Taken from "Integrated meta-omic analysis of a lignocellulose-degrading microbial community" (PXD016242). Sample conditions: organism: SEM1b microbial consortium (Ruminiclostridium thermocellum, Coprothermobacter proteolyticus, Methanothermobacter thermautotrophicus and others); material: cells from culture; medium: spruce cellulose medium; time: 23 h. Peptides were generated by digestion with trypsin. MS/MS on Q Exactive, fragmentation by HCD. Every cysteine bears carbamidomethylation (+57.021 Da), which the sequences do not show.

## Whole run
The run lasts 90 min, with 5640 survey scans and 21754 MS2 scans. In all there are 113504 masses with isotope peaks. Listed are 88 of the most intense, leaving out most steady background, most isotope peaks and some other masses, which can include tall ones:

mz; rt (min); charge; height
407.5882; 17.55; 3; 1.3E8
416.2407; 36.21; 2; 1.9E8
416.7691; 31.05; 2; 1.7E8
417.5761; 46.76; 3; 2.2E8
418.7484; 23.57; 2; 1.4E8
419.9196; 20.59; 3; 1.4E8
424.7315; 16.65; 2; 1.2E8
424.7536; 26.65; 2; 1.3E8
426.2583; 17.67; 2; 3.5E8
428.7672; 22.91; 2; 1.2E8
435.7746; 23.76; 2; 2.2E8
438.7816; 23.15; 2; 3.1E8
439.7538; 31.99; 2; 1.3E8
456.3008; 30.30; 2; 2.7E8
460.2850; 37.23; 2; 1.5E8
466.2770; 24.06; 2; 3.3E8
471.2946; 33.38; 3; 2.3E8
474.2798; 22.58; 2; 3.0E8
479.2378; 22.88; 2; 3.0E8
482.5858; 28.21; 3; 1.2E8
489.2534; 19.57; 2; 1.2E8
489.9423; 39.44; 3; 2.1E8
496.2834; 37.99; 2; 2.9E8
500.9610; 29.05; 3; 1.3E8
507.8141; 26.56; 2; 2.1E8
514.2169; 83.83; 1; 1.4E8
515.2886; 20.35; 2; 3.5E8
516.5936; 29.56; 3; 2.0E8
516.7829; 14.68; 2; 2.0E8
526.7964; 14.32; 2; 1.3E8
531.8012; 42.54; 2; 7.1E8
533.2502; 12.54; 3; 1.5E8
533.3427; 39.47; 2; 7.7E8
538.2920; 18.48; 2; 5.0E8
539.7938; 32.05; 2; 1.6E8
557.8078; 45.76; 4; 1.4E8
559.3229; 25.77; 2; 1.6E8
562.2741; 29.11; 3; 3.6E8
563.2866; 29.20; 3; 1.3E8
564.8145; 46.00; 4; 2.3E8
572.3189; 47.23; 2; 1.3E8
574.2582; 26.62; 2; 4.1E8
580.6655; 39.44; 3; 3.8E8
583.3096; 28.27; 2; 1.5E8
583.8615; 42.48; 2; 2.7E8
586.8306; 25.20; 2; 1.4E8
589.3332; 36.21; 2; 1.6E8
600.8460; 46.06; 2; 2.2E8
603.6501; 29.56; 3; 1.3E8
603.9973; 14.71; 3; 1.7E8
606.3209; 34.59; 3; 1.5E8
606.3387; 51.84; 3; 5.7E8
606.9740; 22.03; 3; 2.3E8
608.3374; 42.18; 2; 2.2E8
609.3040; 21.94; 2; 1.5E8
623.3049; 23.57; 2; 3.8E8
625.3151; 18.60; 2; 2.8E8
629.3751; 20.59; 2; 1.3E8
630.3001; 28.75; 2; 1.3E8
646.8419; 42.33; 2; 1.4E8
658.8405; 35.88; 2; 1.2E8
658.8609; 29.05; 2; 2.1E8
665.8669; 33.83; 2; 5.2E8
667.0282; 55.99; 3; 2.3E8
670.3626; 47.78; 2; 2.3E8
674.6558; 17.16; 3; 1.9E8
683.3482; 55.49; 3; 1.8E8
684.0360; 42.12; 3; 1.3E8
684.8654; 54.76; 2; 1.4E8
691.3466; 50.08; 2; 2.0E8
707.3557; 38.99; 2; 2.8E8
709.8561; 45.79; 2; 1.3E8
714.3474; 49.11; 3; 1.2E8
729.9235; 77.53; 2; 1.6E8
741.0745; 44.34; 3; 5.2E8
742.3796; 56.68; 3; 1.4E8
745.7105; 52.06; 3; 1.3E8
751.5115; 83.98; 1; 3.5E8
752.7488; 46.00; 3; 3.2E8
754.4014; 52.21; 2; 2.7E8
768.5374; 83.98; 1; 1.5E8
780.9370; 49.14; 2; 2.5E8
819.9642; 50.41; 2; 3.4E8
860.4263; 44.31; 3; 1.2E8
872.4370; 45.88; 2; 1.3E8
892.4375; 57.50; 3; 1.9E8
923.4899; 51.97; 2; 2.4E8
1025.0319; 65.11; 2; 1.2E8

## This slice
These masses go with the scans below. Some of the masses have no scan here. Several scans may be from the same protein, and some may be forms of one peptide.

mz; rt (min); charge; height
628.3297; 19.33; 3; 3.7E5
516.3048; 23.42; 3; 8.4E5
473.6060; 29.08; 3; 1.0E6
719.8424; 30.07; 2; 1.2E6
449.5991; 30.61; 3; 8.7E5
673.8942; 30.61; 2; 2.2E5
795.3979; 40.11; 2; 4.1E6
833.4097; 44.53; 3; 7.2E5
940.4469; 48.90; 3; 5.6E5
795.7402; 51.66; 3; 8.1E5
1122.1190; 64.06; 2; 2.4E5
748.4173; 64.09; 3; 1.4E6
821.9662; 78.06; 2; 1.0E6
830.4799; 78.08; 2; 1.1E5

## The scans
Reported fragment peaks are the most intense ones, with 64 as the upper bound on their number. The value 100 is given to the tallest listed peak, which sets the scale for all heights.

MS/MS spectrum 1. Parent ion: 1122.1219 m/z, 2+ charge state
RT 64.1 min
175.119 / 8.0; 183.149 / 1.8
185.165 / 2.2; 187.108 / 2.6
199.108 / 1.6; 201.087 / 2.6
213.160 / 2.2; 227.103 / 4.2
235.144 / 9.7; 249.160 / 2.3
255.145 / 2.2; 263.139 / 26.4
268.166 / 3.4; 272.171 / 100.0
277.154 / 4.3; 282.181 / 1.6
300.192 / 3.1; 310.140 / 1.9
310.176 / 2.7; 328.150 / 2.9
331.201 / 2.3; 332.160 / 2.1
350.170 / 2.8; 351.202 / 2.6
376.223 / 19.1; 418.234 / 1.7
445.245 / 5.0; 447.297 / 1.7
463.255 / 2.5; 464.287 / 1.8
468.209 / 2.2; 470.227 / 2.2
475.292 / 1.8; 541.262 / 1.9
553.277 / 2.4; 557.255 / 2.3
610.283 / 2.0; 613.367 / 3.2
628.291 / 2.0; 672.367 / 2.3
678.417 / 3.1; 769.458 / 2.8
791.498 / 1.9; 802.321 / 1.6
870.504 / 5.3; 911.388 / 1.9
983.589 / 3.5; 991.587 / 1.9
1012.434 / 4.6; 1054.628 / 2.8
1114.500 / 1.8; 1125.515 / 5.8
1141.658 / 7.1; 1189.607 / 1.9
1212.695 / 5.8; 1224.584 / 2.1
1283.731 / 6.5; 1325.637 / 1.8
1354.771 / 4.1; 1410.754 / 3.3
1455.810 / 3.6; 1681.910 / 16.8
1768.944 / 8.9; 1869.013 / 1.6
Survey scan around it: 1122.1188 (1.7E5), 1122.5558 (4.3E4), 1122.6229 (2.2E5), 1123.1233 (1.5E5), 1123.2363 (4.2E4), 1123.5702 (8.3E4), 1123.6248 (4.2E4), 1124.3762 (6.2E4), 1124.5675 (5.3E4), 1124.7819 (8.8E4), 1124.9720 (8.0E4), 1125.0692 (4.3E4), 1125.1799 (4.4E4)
Marked peaks:
ion	m/z
y1 +R	175.119
y2 +P	272.171
y5 +LID	613.367
y7 +GV	769.458
y8 +T	870.504
y9 +I	983.589
y10 +A	1054.628
y11 +S	1141.658
y12 +A	1212.695
y13 +A	1283.731
y14 +A	1354.771
y15 +T	1455.810
y17 +PE	1681.910
y18 +S	1768.944
b2 +VY	263.139
b3 +L	376.223
b4 +V	475.292
b12	1189.607
y2-NH3	255.145
a2	235.144
a4	447.297
internal LV-CO	185.165
internal VS	187.108
internal PE-CO	199.108
internal LV	213.160
internal PE	227.103
internal YL-CO	249.160
internal YL	277.154
internal LVS-H2O	282.181
internal LVS	300.192
internal PET-H2O	310.140
internal PET	328.150
internal YLVS	463.255
internal PETAA	470.227
internal PETAAA	541.262
Proposed sequence: VYLVSPETAAASAITGVLIDPR (confidence 0.99)
Protein: Aconitate hydratase (Cthe_3158, A3DK74, Acetivibrio thermocellus)

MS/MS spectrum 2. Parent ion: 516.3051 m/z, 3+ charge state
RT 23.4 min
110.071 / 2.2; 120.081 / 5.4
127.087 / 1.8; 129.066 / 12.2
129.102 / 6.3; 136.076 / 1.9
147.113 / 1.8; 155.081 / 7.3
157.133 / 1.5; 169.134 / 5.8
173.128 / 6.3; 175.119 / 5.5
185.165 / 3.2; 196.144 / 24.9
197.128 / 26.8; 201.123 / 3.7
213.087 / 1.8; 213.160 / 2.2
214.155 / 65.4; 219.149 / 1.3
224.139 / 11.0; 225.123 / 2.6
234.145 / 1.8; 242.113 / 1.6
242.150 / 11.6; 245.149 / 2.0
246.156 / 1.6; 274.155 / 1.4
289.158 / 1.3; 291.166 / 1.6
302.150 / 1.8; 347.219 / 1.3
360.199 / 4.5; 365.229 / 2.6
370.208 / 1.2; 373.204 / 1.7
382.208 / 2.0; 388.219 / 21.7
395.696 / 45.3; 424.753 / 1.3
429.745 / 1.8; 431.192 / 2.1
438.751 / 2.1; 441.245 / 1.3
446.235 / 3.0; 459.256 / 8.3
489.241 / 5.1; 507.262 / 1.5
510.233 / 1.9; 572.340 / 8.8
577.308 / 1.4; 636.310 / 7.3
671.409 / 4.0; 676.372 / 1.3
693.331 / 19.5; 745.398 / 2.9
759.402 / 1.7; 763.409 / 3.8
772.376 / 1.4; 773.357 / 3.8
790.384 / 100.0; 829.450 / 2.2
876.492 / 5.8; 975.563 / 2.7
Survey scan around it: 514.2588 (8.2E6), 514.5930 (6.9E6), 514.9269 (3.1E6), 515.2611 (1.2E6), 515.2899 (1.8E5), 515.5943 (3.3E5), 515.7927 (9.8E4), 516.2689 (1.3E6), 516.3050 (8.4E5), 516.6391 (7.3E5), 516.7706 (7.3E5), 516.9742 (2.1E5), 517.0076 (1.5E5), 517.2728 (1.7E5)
Marked peaks:
ion	m/z
y1 +K	147.113
y2 +S	234.145
y3 +G	291.166
y4 +P	388.219
y5 +A	459.256
y6 +I	572.340
y7 +V	671.409
b3 +KVH	365.229
b5 +PD	577.308
b5++	289.158
b6 +V	676.372
b7 +S	763.409
b7++	382.208
b8 +L	876.492
b8++	438.751
b9 +V	975.563
y1-H2O	129.102
y4-H2O	370.208
y5-H2O	441.245
b3-H2O	347.219
b7-H2O	745.398
b7-H2O++	373.204
b8-H2O++	429.745
imm. H	110.071
Proposed sequence: KVHPDVSLVIAPGSK (confidence 0.99)
Protein: Aconitate hydratase (Cthe_3158, A3DK74, Acetivibrio thermocellus)
Probable co-eluting peptide: QIPGFENAR (2+, m/z 516.27): y1 175.119, b2 242.150, y2 246.156, y3 360.199, y4 489.241, y5 636.310, y6 693.331, y7 790.384

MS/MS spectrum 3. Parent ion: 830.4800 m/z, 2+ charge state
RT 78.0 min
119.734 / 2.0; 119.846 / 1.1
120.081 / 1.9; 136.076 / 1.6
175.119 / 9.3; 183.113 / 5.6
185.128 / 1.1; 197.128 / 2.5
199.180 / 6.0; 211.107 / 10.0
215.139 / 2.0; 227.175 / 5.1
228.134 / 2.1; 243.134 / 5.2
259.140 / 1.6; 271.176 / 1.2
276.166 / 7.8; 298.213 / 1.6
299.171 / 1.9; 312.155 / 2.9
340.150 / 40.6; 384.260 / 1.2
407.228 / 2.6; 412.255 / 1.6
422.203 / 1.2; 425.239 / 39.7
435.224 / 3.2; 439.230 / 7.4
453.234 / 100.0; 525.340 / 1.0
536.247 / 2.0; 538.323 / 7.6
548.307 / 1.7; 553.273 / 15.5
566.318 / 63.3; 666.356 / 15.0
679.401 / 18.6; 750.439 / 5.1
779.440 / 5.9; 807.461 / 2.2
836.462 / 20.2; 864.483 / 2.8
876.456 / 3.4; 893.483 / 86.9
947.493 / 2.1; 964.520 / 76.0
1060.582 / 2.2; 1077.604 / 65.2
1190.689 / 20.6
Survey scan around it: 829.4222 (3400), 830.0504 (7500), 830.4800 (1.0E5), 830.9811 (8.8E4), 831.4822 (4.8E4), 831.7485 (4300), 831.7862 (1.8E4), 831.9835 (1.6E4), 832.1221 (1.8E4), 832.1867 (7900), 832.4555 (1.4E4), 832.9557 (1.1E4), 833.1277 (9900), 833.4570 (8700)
Marked peaks:
ion	m/z
y1 +R	175.119
y2 +T	276.166
y3 +Y	439.230
y4 +N	553.273
y5 +L	666.356
y6 +L	779.440
y7 +G	836.462
y8 +G	893.483
y9 +A	964.520
y10 +L	1077.604
y11 +I	1190.689
b2 +QV	228.134
y2-NH3	259.140
y3-NH3	422.203
y4-NH3	536.247
y8-NH3	876.456
y9-NH3	947.493
y10-NH3	1060.582
b2-NH3	211.107
b3-NH3	340.150
b4-NH3	453.234
b5-NH3	566.318
b6-NH3	679.401
b7-NH3	750.439
b8-NH3	807.461
b9-NH3	864.483
internal LA	185.128
internal II-CO	199.180
internal EI-CO	215.139
internal II	227.175
internal EI	243.134
internal ILA	298.213
internal LAGG	299.171
imm. Y	136.076
Proposed sequence: QVEIILAGGLLNYTR (confidence 0.99)
Protein: Aconitate hydratase (Cthe_3158, A3DK74, Acetivibrio thermocellus)

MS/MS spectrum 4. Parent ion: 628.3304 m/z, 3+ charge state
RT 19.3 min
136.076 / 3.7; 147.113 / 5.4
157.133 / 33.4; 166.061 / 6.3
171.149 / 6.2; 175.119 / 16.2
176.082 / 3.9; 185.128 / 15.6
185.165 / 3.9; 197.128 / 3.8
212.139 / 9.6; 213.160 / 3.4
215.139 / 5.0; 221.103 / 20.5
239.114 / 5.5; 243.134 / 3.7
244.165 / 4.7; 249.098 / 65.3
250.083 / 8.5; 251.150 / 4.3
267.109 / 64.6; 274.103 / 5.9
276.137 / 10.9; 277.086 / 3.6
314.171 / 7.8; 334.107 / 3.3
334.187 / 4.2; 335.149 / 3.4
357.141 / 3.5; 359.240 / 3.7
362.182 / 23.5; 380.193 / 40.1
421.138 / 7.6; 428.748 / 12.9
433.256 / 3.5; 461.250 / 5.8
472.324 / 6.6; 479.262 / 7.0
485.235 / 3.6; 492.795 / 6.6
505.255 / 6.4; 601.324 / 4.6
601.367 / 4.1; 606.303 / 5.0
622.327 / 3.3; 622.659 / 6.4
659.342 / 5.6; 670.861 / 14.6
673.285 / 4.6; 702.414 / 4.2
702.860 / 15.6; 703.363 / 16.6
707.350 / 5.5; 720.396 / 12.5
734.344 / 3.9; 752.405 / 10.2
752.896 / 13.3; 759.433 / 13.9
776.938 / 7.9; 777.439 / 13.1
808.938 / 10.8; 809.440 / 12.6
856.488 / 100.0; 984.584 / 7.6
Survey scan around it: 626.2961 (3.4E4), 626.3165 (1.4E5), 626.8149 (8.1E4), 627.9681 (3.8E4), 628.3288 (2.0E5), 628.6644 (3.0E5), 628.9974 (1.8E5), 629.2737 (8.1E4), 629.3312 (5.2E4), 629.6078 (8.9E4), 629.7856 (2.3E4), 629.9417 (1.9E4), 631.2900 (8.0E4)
Marked peaks:
ion	m/z
y1 +R	175.119
y3 +AI	359.240
y4 +I	472.324
y5 +E	601.367
y6 +T	702.414
y7 +G	759.433
y8 +P	856.488
y8++	428.748
y9 +K	984.584
y9++	492.795
y12++ +GEM[Oxidation]	659.342
y13++ +S	702.860
y15++ +LV	808.938
b2 +EH	267.109
b3 +L	380.193
b4 +V	479.262
y13-CH4SO++	670.861
y15-CH4SO++	776.938
b2-H2O	249.098
b3-H2O	362.182
b4-H2O	461.250
b7-H2O	734.344
a2	239.114
parent-H2O+++	622.327
parent-NH3+++	622.659
internal IA-CO	157.133
internal IA	185.128
internal LV-CO	185.165
internal LV	213.160
internal EI-CO	215.139
internal EI	243.134
internal HL	251.150
internal SGE	274.103
internal M[Oxidation]K	276.137
internal EM[Oxidation]	277.086
internal EIA	314.171
internal GEM[Oxidation]	334.107
internal SGEM[Oxidation]	421.138
y13++ M+1	703.363
y15-CH4SO++ M+1	777.439
y15++ M+1	809.440
Proposed sequence: EHLVSGEM[Oxidation]KPGTEIAIR (confidence 0.99)
Protein: Aconitate hydratase (Cthe_3158, A3DK74, Acetivibrio thermocellus)

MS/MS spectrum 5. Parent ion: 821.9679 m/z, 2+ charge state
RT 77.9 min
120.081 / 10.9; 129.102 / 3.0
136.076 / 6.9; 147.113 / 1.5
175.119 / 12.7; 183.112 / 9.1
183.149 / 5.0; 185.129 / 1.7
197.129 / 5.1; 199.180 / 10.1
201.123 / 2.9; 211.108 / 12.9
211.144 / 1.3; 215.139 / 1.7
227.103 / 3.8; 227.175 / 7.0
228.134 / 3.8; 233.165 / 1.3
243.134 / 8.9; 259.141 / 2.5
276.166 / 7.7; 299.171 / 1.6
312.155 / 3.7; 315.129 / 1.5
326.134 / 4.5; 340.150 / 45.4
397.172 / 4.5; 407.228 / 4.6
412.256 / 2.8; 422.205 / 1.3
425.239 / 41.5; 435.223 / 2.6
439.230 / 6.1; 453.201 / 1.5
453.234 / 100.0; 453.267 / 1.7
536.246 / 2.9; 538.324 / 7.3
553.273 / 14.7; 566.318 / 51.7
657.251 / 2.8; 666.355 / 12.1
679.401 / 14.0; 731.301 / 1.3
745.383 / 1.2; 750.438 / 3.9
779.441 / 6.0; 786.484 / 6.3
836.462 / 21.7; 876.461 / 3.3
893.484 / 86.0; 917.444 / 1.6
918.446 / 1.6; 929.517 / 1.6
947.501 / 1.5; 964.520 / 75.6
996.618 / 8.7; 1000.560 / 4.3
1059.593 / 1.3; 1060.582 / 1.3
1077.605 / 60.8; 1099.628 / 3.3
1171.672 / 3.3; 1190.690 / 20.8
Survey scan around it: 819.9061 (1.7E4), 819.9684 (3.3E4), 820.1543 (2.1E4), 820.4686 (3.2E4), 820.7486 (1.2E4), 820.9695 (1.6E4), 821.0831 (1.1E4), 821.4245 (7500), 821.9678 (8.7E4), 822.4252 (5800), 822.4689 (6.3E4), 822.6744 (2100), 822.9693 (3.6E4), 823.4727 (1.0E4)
Against scan 3, this peptide measures about 17.02 Da lighter. Recurring here: scan 3's y4, y5, y6, y7, y8, y9, y10 and y11. Moved by the same mass: that scan's b2 to 211.108.
Marked peaks:
ion	m/z
y1 +R	175.119
y2 +T	276.166
y3 +Y	439.230
y4 +N	553.273
y5 +L	666.355
y6 +L	779.441
y7 +G	836.462
y8 +G	893.484
y9 +A	964.520
y10 +L	1077.605
y11 +I	1190.690
b2 +[Gln->pyro-Glu]-QV	211.108
b3 +E	340.150
b4 +I	453.234
b5 +I	566.318
b6 +L	679.401
b7 +A	750.438
y2-NH3	259.141
y3-NH3	422.205
y4-NH3	536.246
y8-NH3	876.461
y9-NH3	947.501
y10-H2O	1059.593
y10-NH3	1060.582
b4-H2O	435.223
a2	183.112
a3	312.155
a4	425.239
a5	538.324
internal LA	185.129
internal II-CO	199.180
internal EI-CO	215.139
internal II	227.175
internal LN	228.134
internal EI	243.134
internal LAGG	299.171
imm. Y	136.076
Proposed sequence: [Gln->pyro-Glu]-QVEIILAGGLLNYTR (confidence 0.99)
Protein: Aconitate hydratase (Cthe_3158, A3DK74, Acetivibrio thermocellus)

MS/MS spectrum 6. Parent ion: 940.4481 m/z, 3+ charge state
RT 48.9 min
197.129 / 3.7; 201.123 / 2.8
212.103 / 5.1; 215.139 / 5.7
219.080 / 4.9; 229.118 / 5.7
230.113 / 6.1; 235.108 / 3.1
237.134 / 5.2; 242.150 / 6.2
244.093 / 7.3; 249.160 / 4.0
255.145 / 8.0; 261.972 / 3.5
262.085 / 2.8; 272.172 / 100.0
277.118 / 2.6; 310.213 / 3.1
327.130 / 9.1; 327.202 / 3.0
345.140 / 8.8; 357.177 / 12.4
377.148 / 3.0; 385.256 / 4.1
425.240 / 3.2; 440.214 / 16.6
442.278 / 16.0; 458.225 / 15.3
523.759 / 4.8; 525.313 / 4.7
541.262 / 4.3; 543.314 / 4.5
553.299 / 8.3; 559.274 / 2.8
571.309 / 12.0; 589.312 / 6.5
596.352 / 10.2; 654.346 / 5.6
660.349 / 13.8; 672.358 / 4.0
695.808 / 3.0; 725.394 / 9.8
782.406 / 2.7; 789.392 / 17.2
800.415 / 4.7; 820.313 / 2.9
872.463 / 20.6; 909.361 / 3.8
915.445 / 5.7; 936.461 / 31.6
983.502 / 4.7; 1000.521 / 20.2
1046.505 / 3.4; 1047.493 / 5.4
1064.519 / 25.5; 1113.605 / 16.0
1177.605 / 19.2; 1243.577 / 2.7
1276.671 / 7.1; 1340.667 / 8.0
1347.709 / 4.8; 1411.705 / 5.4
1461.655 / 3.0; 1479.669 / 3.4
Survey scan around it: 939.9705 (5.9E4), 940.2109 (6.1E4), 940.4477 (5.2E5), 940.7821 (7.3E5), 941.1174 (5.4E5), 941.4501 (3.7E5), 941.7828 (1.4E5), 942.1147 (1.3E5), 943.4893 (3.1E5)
Marked peaks:
ion	m/z
y2 +PR	272.172
y3 +I	385.256
y4 +G	442.278
y5 +M[Oxidation]	589.312
y6 +A	660.349
y7 +E	789.392
y8 +F	936.461
y9 +Q	1064.519
y10 +L	1177.605
y11 +Y	1340.667
y12 +A	1411.705
b2 +ID	229.118
b3 +Q	357.177
b4 +T	458.225
b5 +L	571.309
b6 +T	672.358
b7 +Q	800.415
b8 +D	915.445
b14	1479.669
y2-NH3	255.145
y5-CH4SO	525.313
y6-CH4SO	596.352
y7-CH4SO	725.394
y8-CH4SO	872.463
y9-CH4SO	1000.521
y9-H2O	1046.505
y9-NH3	1047.493
y9-H2O++	523.759
y10-CH4SO	1113.605
y11-CH4SO	1276.671
y12-CH4SO	1347.709
b4-H2O	440.214
b5-H2O	553.299
b6-H2O	654.346
b7-H2O	782.406
b12-H2O	1243.577
b14-H2O	1461.655
a2	201.123
a5	543.314
internal TL-H2O	197.129
internal QT-H2O	212.103
internal TL	215.139
internal M[Oxidation]A	219.080
internal QT	230.113
internal AY	235.108
internal LQ	242.150
internal DQ	244.093
internal FE	277.118
internal DQT-H2O	327.130
internal DQT	345.140
internal GTM[Oxidation]A	377.148
Proposed sequence: IDQTLTQDSTGTM[Oxidation]AYLQFEAM[Oxidation]GIPR (confidence 0.99)
Protein: Aconitate hydratase (Cthe_3158, A3DK74, Acetivibrio thermocellus)

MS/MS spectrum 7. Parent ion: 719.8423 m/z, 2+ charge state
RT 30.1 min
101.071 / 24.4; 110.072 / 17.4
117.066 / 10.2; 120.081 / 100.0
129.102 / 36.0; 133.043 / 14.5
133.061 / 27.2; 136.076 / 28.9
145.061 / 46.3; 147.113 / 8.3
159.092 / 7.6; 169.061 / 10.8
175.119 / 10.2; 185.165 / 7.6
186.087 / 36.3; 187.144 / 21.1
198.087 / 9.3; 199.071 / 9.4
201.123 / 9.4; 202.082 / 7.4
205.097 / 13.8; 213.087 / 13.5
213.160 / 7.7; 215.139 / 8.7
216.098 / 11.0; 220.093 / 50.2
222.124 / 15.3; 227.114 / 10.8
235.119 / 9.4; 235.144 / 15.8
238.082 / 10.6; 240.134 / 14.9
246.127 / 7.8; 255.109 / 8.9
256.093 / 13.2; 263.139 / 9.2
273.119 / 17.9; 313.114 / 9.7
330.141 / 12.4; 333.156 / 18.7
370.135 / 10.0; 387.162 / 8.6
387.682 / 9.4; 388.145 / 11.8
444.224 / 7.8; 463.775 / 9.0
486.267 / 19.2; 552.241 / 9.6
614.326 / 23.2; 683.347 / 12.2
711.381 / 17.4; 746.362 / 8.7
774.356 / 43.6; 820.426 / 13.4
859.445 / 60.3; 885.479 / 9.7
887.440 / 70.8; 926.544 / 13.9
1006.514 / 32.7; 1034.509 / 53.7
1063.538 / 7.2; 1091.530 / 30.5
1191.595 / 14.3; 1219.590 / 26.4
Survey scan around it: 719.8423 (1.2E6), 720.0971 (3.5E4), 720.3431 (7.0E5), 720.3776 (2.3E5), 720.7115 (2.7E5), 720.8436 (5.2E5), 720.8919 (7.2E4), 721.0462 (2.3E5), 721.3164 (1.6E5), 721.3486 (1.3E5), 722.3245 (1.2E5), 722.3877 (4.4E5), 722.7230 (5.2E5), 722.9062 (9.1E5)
Marked peaks:
ion	m/z
y2 +GG	133.061
y3 +S	220.093
y6 +FGQ	552.241
b4	486.267
b6 +GA	614.326
b7 +C	774.356
b7++	387.682
b8 +I	887.440
b8++	444.224
b9 +F	1034.509
b10 +G	1091.530
b11 +Q	1219.590
y3-H2O	202.082
y4-H2O	330.141
y5-H2O	387.162
y5-NH3	388.145
b2-NH3	227.114
a7	746.362
a8	859.445
a9	1006.514
a10	1063.538
a11	1191.595
internal SG-CO	117.066
internal SG	145.061
internal GQ	186.087
internal QS-H2O	198.087
internal FG	205.097
internal QS	216.098
internal GQS-H2O	255.109
internal GQS	273.119
internal FGQ	333.156
imm. Q	101.071
imm. F	120.081
imm. C(cam)	133.043
Proposed sequence: SRLEGACIFGQSGG (confidence 0.99)
Protein: Pyrophosphate--fructose 6-phosphate 1-phosphotransferase (pfp, A3DCA6, Acetivibrio thermocellus)

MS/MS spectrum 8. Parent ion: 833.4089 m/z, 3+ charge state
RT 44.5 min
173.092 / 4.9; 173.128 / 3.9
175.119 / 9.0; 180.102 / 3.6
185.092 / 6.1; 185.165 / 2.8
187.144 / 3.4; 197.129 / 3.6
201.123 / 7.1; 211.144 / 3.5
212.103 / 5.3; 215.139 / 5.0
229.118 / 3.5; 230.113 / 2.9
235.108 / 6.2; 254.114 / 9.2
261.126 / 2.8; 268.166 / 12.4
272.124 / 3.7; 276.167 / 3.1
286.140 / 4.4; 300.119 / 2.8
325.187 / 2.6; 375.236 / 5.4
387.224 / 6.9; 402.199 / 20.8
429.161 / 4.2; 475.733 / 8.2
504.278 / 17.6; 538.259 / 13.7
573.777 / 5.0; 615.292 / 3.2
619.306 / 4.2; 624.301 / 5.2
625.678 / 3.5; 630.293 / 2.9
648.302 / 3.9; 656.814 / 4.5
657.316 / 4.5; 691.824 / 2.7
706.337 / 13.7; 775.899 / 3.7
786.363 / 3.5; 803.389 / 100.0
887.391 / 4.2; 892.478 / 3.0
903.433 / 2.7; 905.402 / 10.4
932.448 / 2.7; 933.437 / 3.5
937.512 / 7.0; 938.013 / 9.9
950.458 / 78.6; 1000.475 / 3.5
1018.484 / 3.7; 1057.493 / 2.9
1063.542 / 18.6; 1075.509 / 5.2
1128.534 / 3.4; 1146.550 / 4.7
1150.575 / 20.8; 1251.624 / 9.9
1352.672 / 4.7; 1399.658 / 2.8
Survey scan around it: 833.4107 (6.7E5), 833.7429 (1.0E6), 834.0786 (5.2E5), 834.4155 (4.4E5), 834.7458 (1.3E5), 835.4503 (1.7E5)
Marked peaks:
ion	m/z
y1 +R	175.119
y2 +T	276.167
y3 +V	375.236
y4 +E	504.278
y5 +D	619.306
y6 +S	706.337
y7 +P	803.389
y7++	402.199
y8 +F	950.458
y8++	475.733
y9 +I	1063.542
y10 +S	1150.575
y11 +T	1251.624
y12 +T	1352.672
b2 +AT	173.092
b4 +IT	387.224
b6 +NM[Oxidation]	648.302
b9 +GAE	905.402
b10 +L	1018.484
b11 +G	1075.509
b12 +A	1146.550
y7-NH3	786.363
y8-H2O	932.448
y8-NH3	933.437
b3-H2O	268.166
b6-H2O	630.293
b9-H2O	887.391
b10-H2O	1000.475
b11-H2O	1057.493
b12-H2O	1128.534
internal SI-CO	173.128
internal PS	185.092
internal TI-CO	187.144
internal TI-H2O	197.129
internal SI	201.123
internal GAT-H2O	212.103
internal TI	215.139
internal EV	229.118
internal GAT	230.113
internal PSD	300.119
internal PSDE	429.161
Proposed sequence: ATITNM[Oxidation]GAELGATTSIFPSDEVTR (confidence 0.99)
Protein: Aconitate hydratase (Cthe_3158, A3DK74, Acetivibrio thermocellus)

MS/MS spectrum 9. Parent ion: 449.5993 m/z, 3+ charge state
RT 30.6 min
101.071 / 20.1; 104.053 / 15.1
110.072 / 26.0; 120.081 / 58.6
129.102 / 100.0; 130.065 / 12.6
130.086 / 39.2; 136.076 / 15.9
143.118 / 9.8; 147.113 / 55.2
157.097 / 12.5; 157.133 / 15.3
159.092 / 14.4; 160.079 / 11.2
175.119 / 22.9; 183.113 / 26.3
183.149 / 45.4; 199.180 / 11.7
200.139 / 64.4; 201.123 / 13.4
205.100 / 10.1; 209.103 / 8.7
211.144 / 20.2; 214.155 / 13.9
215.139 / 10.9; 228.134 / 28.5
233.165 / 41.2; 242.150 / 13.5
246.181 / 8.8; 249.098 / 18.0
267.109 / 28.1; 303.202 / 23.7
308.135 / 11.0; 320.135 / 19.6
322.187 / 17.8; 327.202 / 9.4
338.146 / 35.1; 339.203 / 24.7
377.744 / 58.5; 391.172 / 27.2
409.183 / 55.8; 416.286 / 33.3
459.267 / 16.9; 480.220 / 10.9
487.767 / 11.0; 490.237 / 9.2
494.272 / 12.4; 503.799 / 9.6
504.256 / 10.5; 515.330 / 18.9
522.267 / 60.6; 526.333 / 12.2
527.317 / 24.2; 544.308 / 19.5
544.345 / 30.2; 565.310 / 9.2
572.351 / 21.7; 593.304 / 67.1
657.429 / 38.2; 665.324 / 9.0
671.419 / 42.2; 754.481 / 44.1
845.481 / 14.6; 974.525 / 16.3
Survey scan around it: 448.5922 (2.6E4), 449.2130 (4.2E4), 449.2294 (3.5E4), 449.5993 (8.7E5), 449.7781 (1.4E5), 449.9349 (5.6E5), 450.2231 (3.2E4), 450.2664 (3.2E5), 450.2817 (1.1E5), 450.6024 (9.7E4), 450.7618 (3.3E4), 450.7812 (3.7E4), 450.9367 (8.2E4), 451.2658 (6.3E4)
Marked peaks:
ion	m/z
y1 +K	147.113
y2 +V	246.181
y3 +G	303.202
y4 +L	416.286
y5 +Q	544.345
y6 +L	657.429
y7 +P	754.481
y7++	377.744
b2 +EH	267.109
b3 +A	338.146
b4 +A	409.183
b5 +L	522.267
b6 +A	593.304
y1-H2O	129.102
y1-NH3	130.086
y5-NH3	527.317
b2-H2O	249.098
b3-H2O	320.135
b4-H2O	391.172
b5-H2O	504.256
a5	494.272
a6	565.310
internal GV	157.097
internal PL-CO	183.149
internal HA	209.103
internal PL	211.144
internal LQ-CO	214.155
internal LQ	242.150
internal AALA	327.202
internal PLQ	339.203
imm. Q	101.071
imm. H	110.072
Proposed sequence: EHAALAPLQLGVK (confidence 0.99)
Protein: Aconitate hydratase (Cthe_3158, A3DK74, Acetivibrio thermocellus)

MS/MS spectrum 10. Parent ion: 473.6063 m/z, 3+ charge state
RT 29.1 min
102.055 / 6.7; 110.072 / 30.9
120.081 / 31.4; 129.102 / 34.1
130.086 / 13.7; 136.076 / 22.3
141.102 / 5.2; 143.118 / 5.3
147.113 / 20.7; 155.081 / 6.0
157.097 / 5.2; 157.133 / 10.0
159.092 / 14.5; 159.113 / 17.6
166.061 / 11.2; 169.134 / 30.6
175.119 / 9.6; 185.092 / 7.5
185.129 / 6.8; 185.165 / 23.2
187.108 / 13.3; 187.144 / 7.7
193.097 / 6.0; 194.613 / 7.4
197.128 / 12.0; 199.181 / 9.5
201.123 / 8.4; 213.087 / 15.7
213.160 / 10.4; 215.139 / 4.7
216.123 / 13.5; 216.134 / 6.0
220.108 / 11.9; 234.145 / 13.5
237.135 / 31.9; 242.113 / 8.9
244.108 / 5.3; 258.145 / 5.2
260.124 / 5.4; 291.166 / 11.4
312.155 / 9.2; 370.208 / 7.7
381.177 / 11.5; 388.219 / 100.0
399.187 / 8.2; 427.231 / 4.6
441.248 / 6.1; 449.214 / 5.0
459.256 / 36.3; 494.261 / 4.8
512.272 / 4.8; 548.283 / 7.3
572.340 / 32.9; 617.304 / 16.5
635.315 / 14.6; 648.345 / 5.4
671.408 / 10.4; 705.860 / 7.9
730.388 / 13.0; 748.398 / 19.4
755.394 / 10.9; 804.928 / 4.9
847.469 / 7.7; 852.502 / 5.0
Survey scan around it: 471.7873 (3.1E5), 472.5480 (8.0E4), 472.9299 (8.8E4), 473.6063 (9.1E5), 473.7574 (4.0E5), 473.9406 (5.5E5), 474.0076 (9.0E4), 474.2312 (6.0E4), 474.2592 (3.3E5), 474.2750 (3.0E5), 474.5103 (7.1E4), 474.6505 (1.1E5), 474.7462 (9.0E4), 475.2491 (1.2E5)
Against scan 2, this peptide measures about 128.10 Da lighter. Shared peaks include that scan's y1, y2, y3, y4, y5, y6 and y7. Moved by the same mass: that scan's b3 to 237.135 (b2 here), b5 to 449.214 (b4 here), b6 to 548.283 (b5 here), b7 to 635.315 (b6 here), b8 to 748.398 (b7 here).
Marked peaks:
ion	m/z
y1 +K	147.113
y2 +S	234.145
y3 +G	291.166
y4 +P	388.219
y4++	194.613
y5 +A	459.256
y6 +I	572.340
y7 +V	671.408
b2 +VH	237.135
b4 +PD	449.214
b5 +V	548.283
b6 +S	635.315
b7 +L	748.398
b8 +V	847.469
y1-H2O	129.102
y1-NH3	130.086
y2-H2O	216.134
y4-H2O	370.208
y5-H2O	441.248
b6-H2O	617.304
b7-H2O	730.388
internal PG	155.081
internal IA-CO	157.133
internal VS-CO	159.113
internal PD-CO	185.092
internal IA	185.129
internal LV-CO	185.165
internal VS	187.108
internal SL	201.123
internal PD	213.087
internal LV	213.160
internal PGS	242.113
internal PDV	312.155
internal PDVS	399.187
internal PDVSL	512.272
imm. H	110.072
Proposed sequence: VHPDVSLVIAPGSK (confidence 0.99)
Protein: Aconitate hydratase (Cthe_3158, A3DK74, Acetivibrio thermocellus)

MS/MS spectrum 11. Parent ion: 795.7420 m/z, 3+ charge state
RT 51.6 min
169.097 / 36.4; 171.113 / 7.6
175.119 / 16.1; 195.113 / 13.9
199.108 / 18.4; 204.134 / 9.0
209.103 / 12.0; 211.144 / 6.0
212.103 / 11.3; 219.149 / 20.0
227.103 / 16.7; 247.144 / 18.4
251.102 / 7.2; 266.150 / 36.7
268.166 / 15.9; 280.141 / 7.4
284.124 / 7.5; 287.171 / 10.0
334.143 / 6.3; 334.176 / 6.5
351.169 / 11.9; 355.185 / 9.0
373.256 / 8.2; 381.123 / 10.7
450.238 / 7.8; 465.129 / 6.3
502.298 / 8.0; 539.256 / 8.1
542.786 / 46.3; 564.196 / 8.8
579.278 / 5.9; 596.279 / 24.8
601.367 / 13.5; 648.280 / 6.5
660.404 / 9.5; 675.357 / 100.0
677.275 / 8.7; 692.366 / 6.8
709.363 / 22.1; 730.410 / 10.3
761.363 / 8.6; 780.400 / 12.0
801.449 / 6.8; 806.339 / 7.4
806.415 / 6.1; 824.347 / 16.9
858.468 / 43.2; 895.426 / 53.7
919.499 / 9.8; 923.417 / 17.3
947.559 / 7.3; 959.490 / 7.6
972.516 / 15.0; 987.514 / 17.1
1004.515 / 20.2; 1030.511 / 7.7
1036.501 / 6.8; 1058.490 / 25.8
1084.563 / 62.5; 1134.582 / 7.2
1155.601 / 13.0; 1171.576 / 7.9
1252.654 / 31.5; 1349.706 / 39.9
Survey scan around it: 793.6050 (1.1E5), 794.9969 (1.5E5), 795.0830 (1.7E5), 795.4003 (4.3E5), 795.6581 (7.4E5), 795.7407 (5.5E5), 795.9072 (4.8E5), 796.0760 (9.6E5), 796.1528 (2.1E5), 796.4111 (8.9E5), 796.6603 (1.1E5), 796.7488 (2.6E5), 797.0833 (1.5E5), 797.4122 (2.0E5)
Marked peaks:
ion	m/z
y1 +R	175.119
y3 +VV	373.256
y4 +E	502.298
y5 +V	601.367
y6 +E	730.410
y7 +A	801.449
y8 +G	858.468
y9 +E	987.514
y10 +P	1084.563
y10++	542.786
y11 +A	1155.601
y12 +P	1252.654
y13 +P	1349.706
y13++	675.357
b2 +FV	247.144
b7	824.347
b8 +V	923.417
b9 +L	1036.501
b7-H2O	806.339
a2	219.149
a8	895.426
internal PA	169.097
internal PP	195.113
internal PE-CO	199.108
internal LP	211.144
internal PE	227.103
internal PPA	266.150
internal PEG	284.124
internal SM[Oxidation]V	334.143
internal DDSM[Oxidation]	465.129
Proposed sequence: FVIDDSM[Oxidation]VLPPAPEGAEVEVVR (confidence 0.99)
Protein: Aconitate hydratase (Cthe_3158, A3DK74, Acetivibrio thermocellus)

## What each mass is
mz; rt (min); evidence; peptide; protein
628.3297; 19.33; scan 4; EHLVSGEM[Oxidation]KPGTEIAIR; Aconitate hydratase (A3DK74)
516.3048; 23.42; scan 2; KVHPDVSLVIAPGSK; Aconitate hydratase (A3DK74)
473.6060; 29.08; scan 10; VHPDVSLVIAPGSK; Aconitate hydratase (A3DK74)
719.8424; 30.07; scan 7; SRLEGACIFGQSGG; pfp
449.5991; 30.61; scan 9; EHAALAPLQLGVK; Aconitate hydratase (A3DK74)
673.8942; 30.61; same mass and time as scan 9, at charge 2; EHAALAPLQLGVK; Aconitate hydratase (A3DK74)
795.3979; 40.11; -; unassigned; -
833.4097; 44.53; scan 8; ATITNM[Oxidation]GAELGATTSIFPSDEVTR; Aconitate hydratase (A3DK74)
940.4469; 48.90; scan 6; IDQTLTQDSTGTM[Oxidation]AYLQFEAM[Oxidation]GIPR; Aconitate hydratase (A3DK74)
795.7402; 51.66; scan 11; FVIDDSM[Oxidation]VLPPAPEGAEVEVVR; Aconitate hydratase (A3DK74)
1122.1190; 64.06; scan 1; VYLVSPETAAASAITGVLIDPR; Aconitate hydratase (A3DK74)
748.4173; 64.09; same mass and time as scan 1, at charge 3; VYLVSPETAAASAITGVLIDPR; Aconitate hydratase (A3DK74)
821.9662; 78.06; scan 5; [Gln->pyro-Glu]-QVEIILAGGLLNYTR; Aconitate hydratase (A3DK74)
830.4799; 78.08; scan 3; QVEIILAGGLLNYTR; Aconitate hydratase (A3DK74)

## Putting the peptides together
- Scans 1, 2, 3, 4, 5, 6, 8, 9, 10 and 11: 9 peptides of Aconitate hydratase (Cthe_3158, A3DK74, Acetivibrio thermocellus). These scans cover residues 12-53, 208-231, 316-330, 392-413, 427-448, 536-548 and 624-638 of its 642 residues.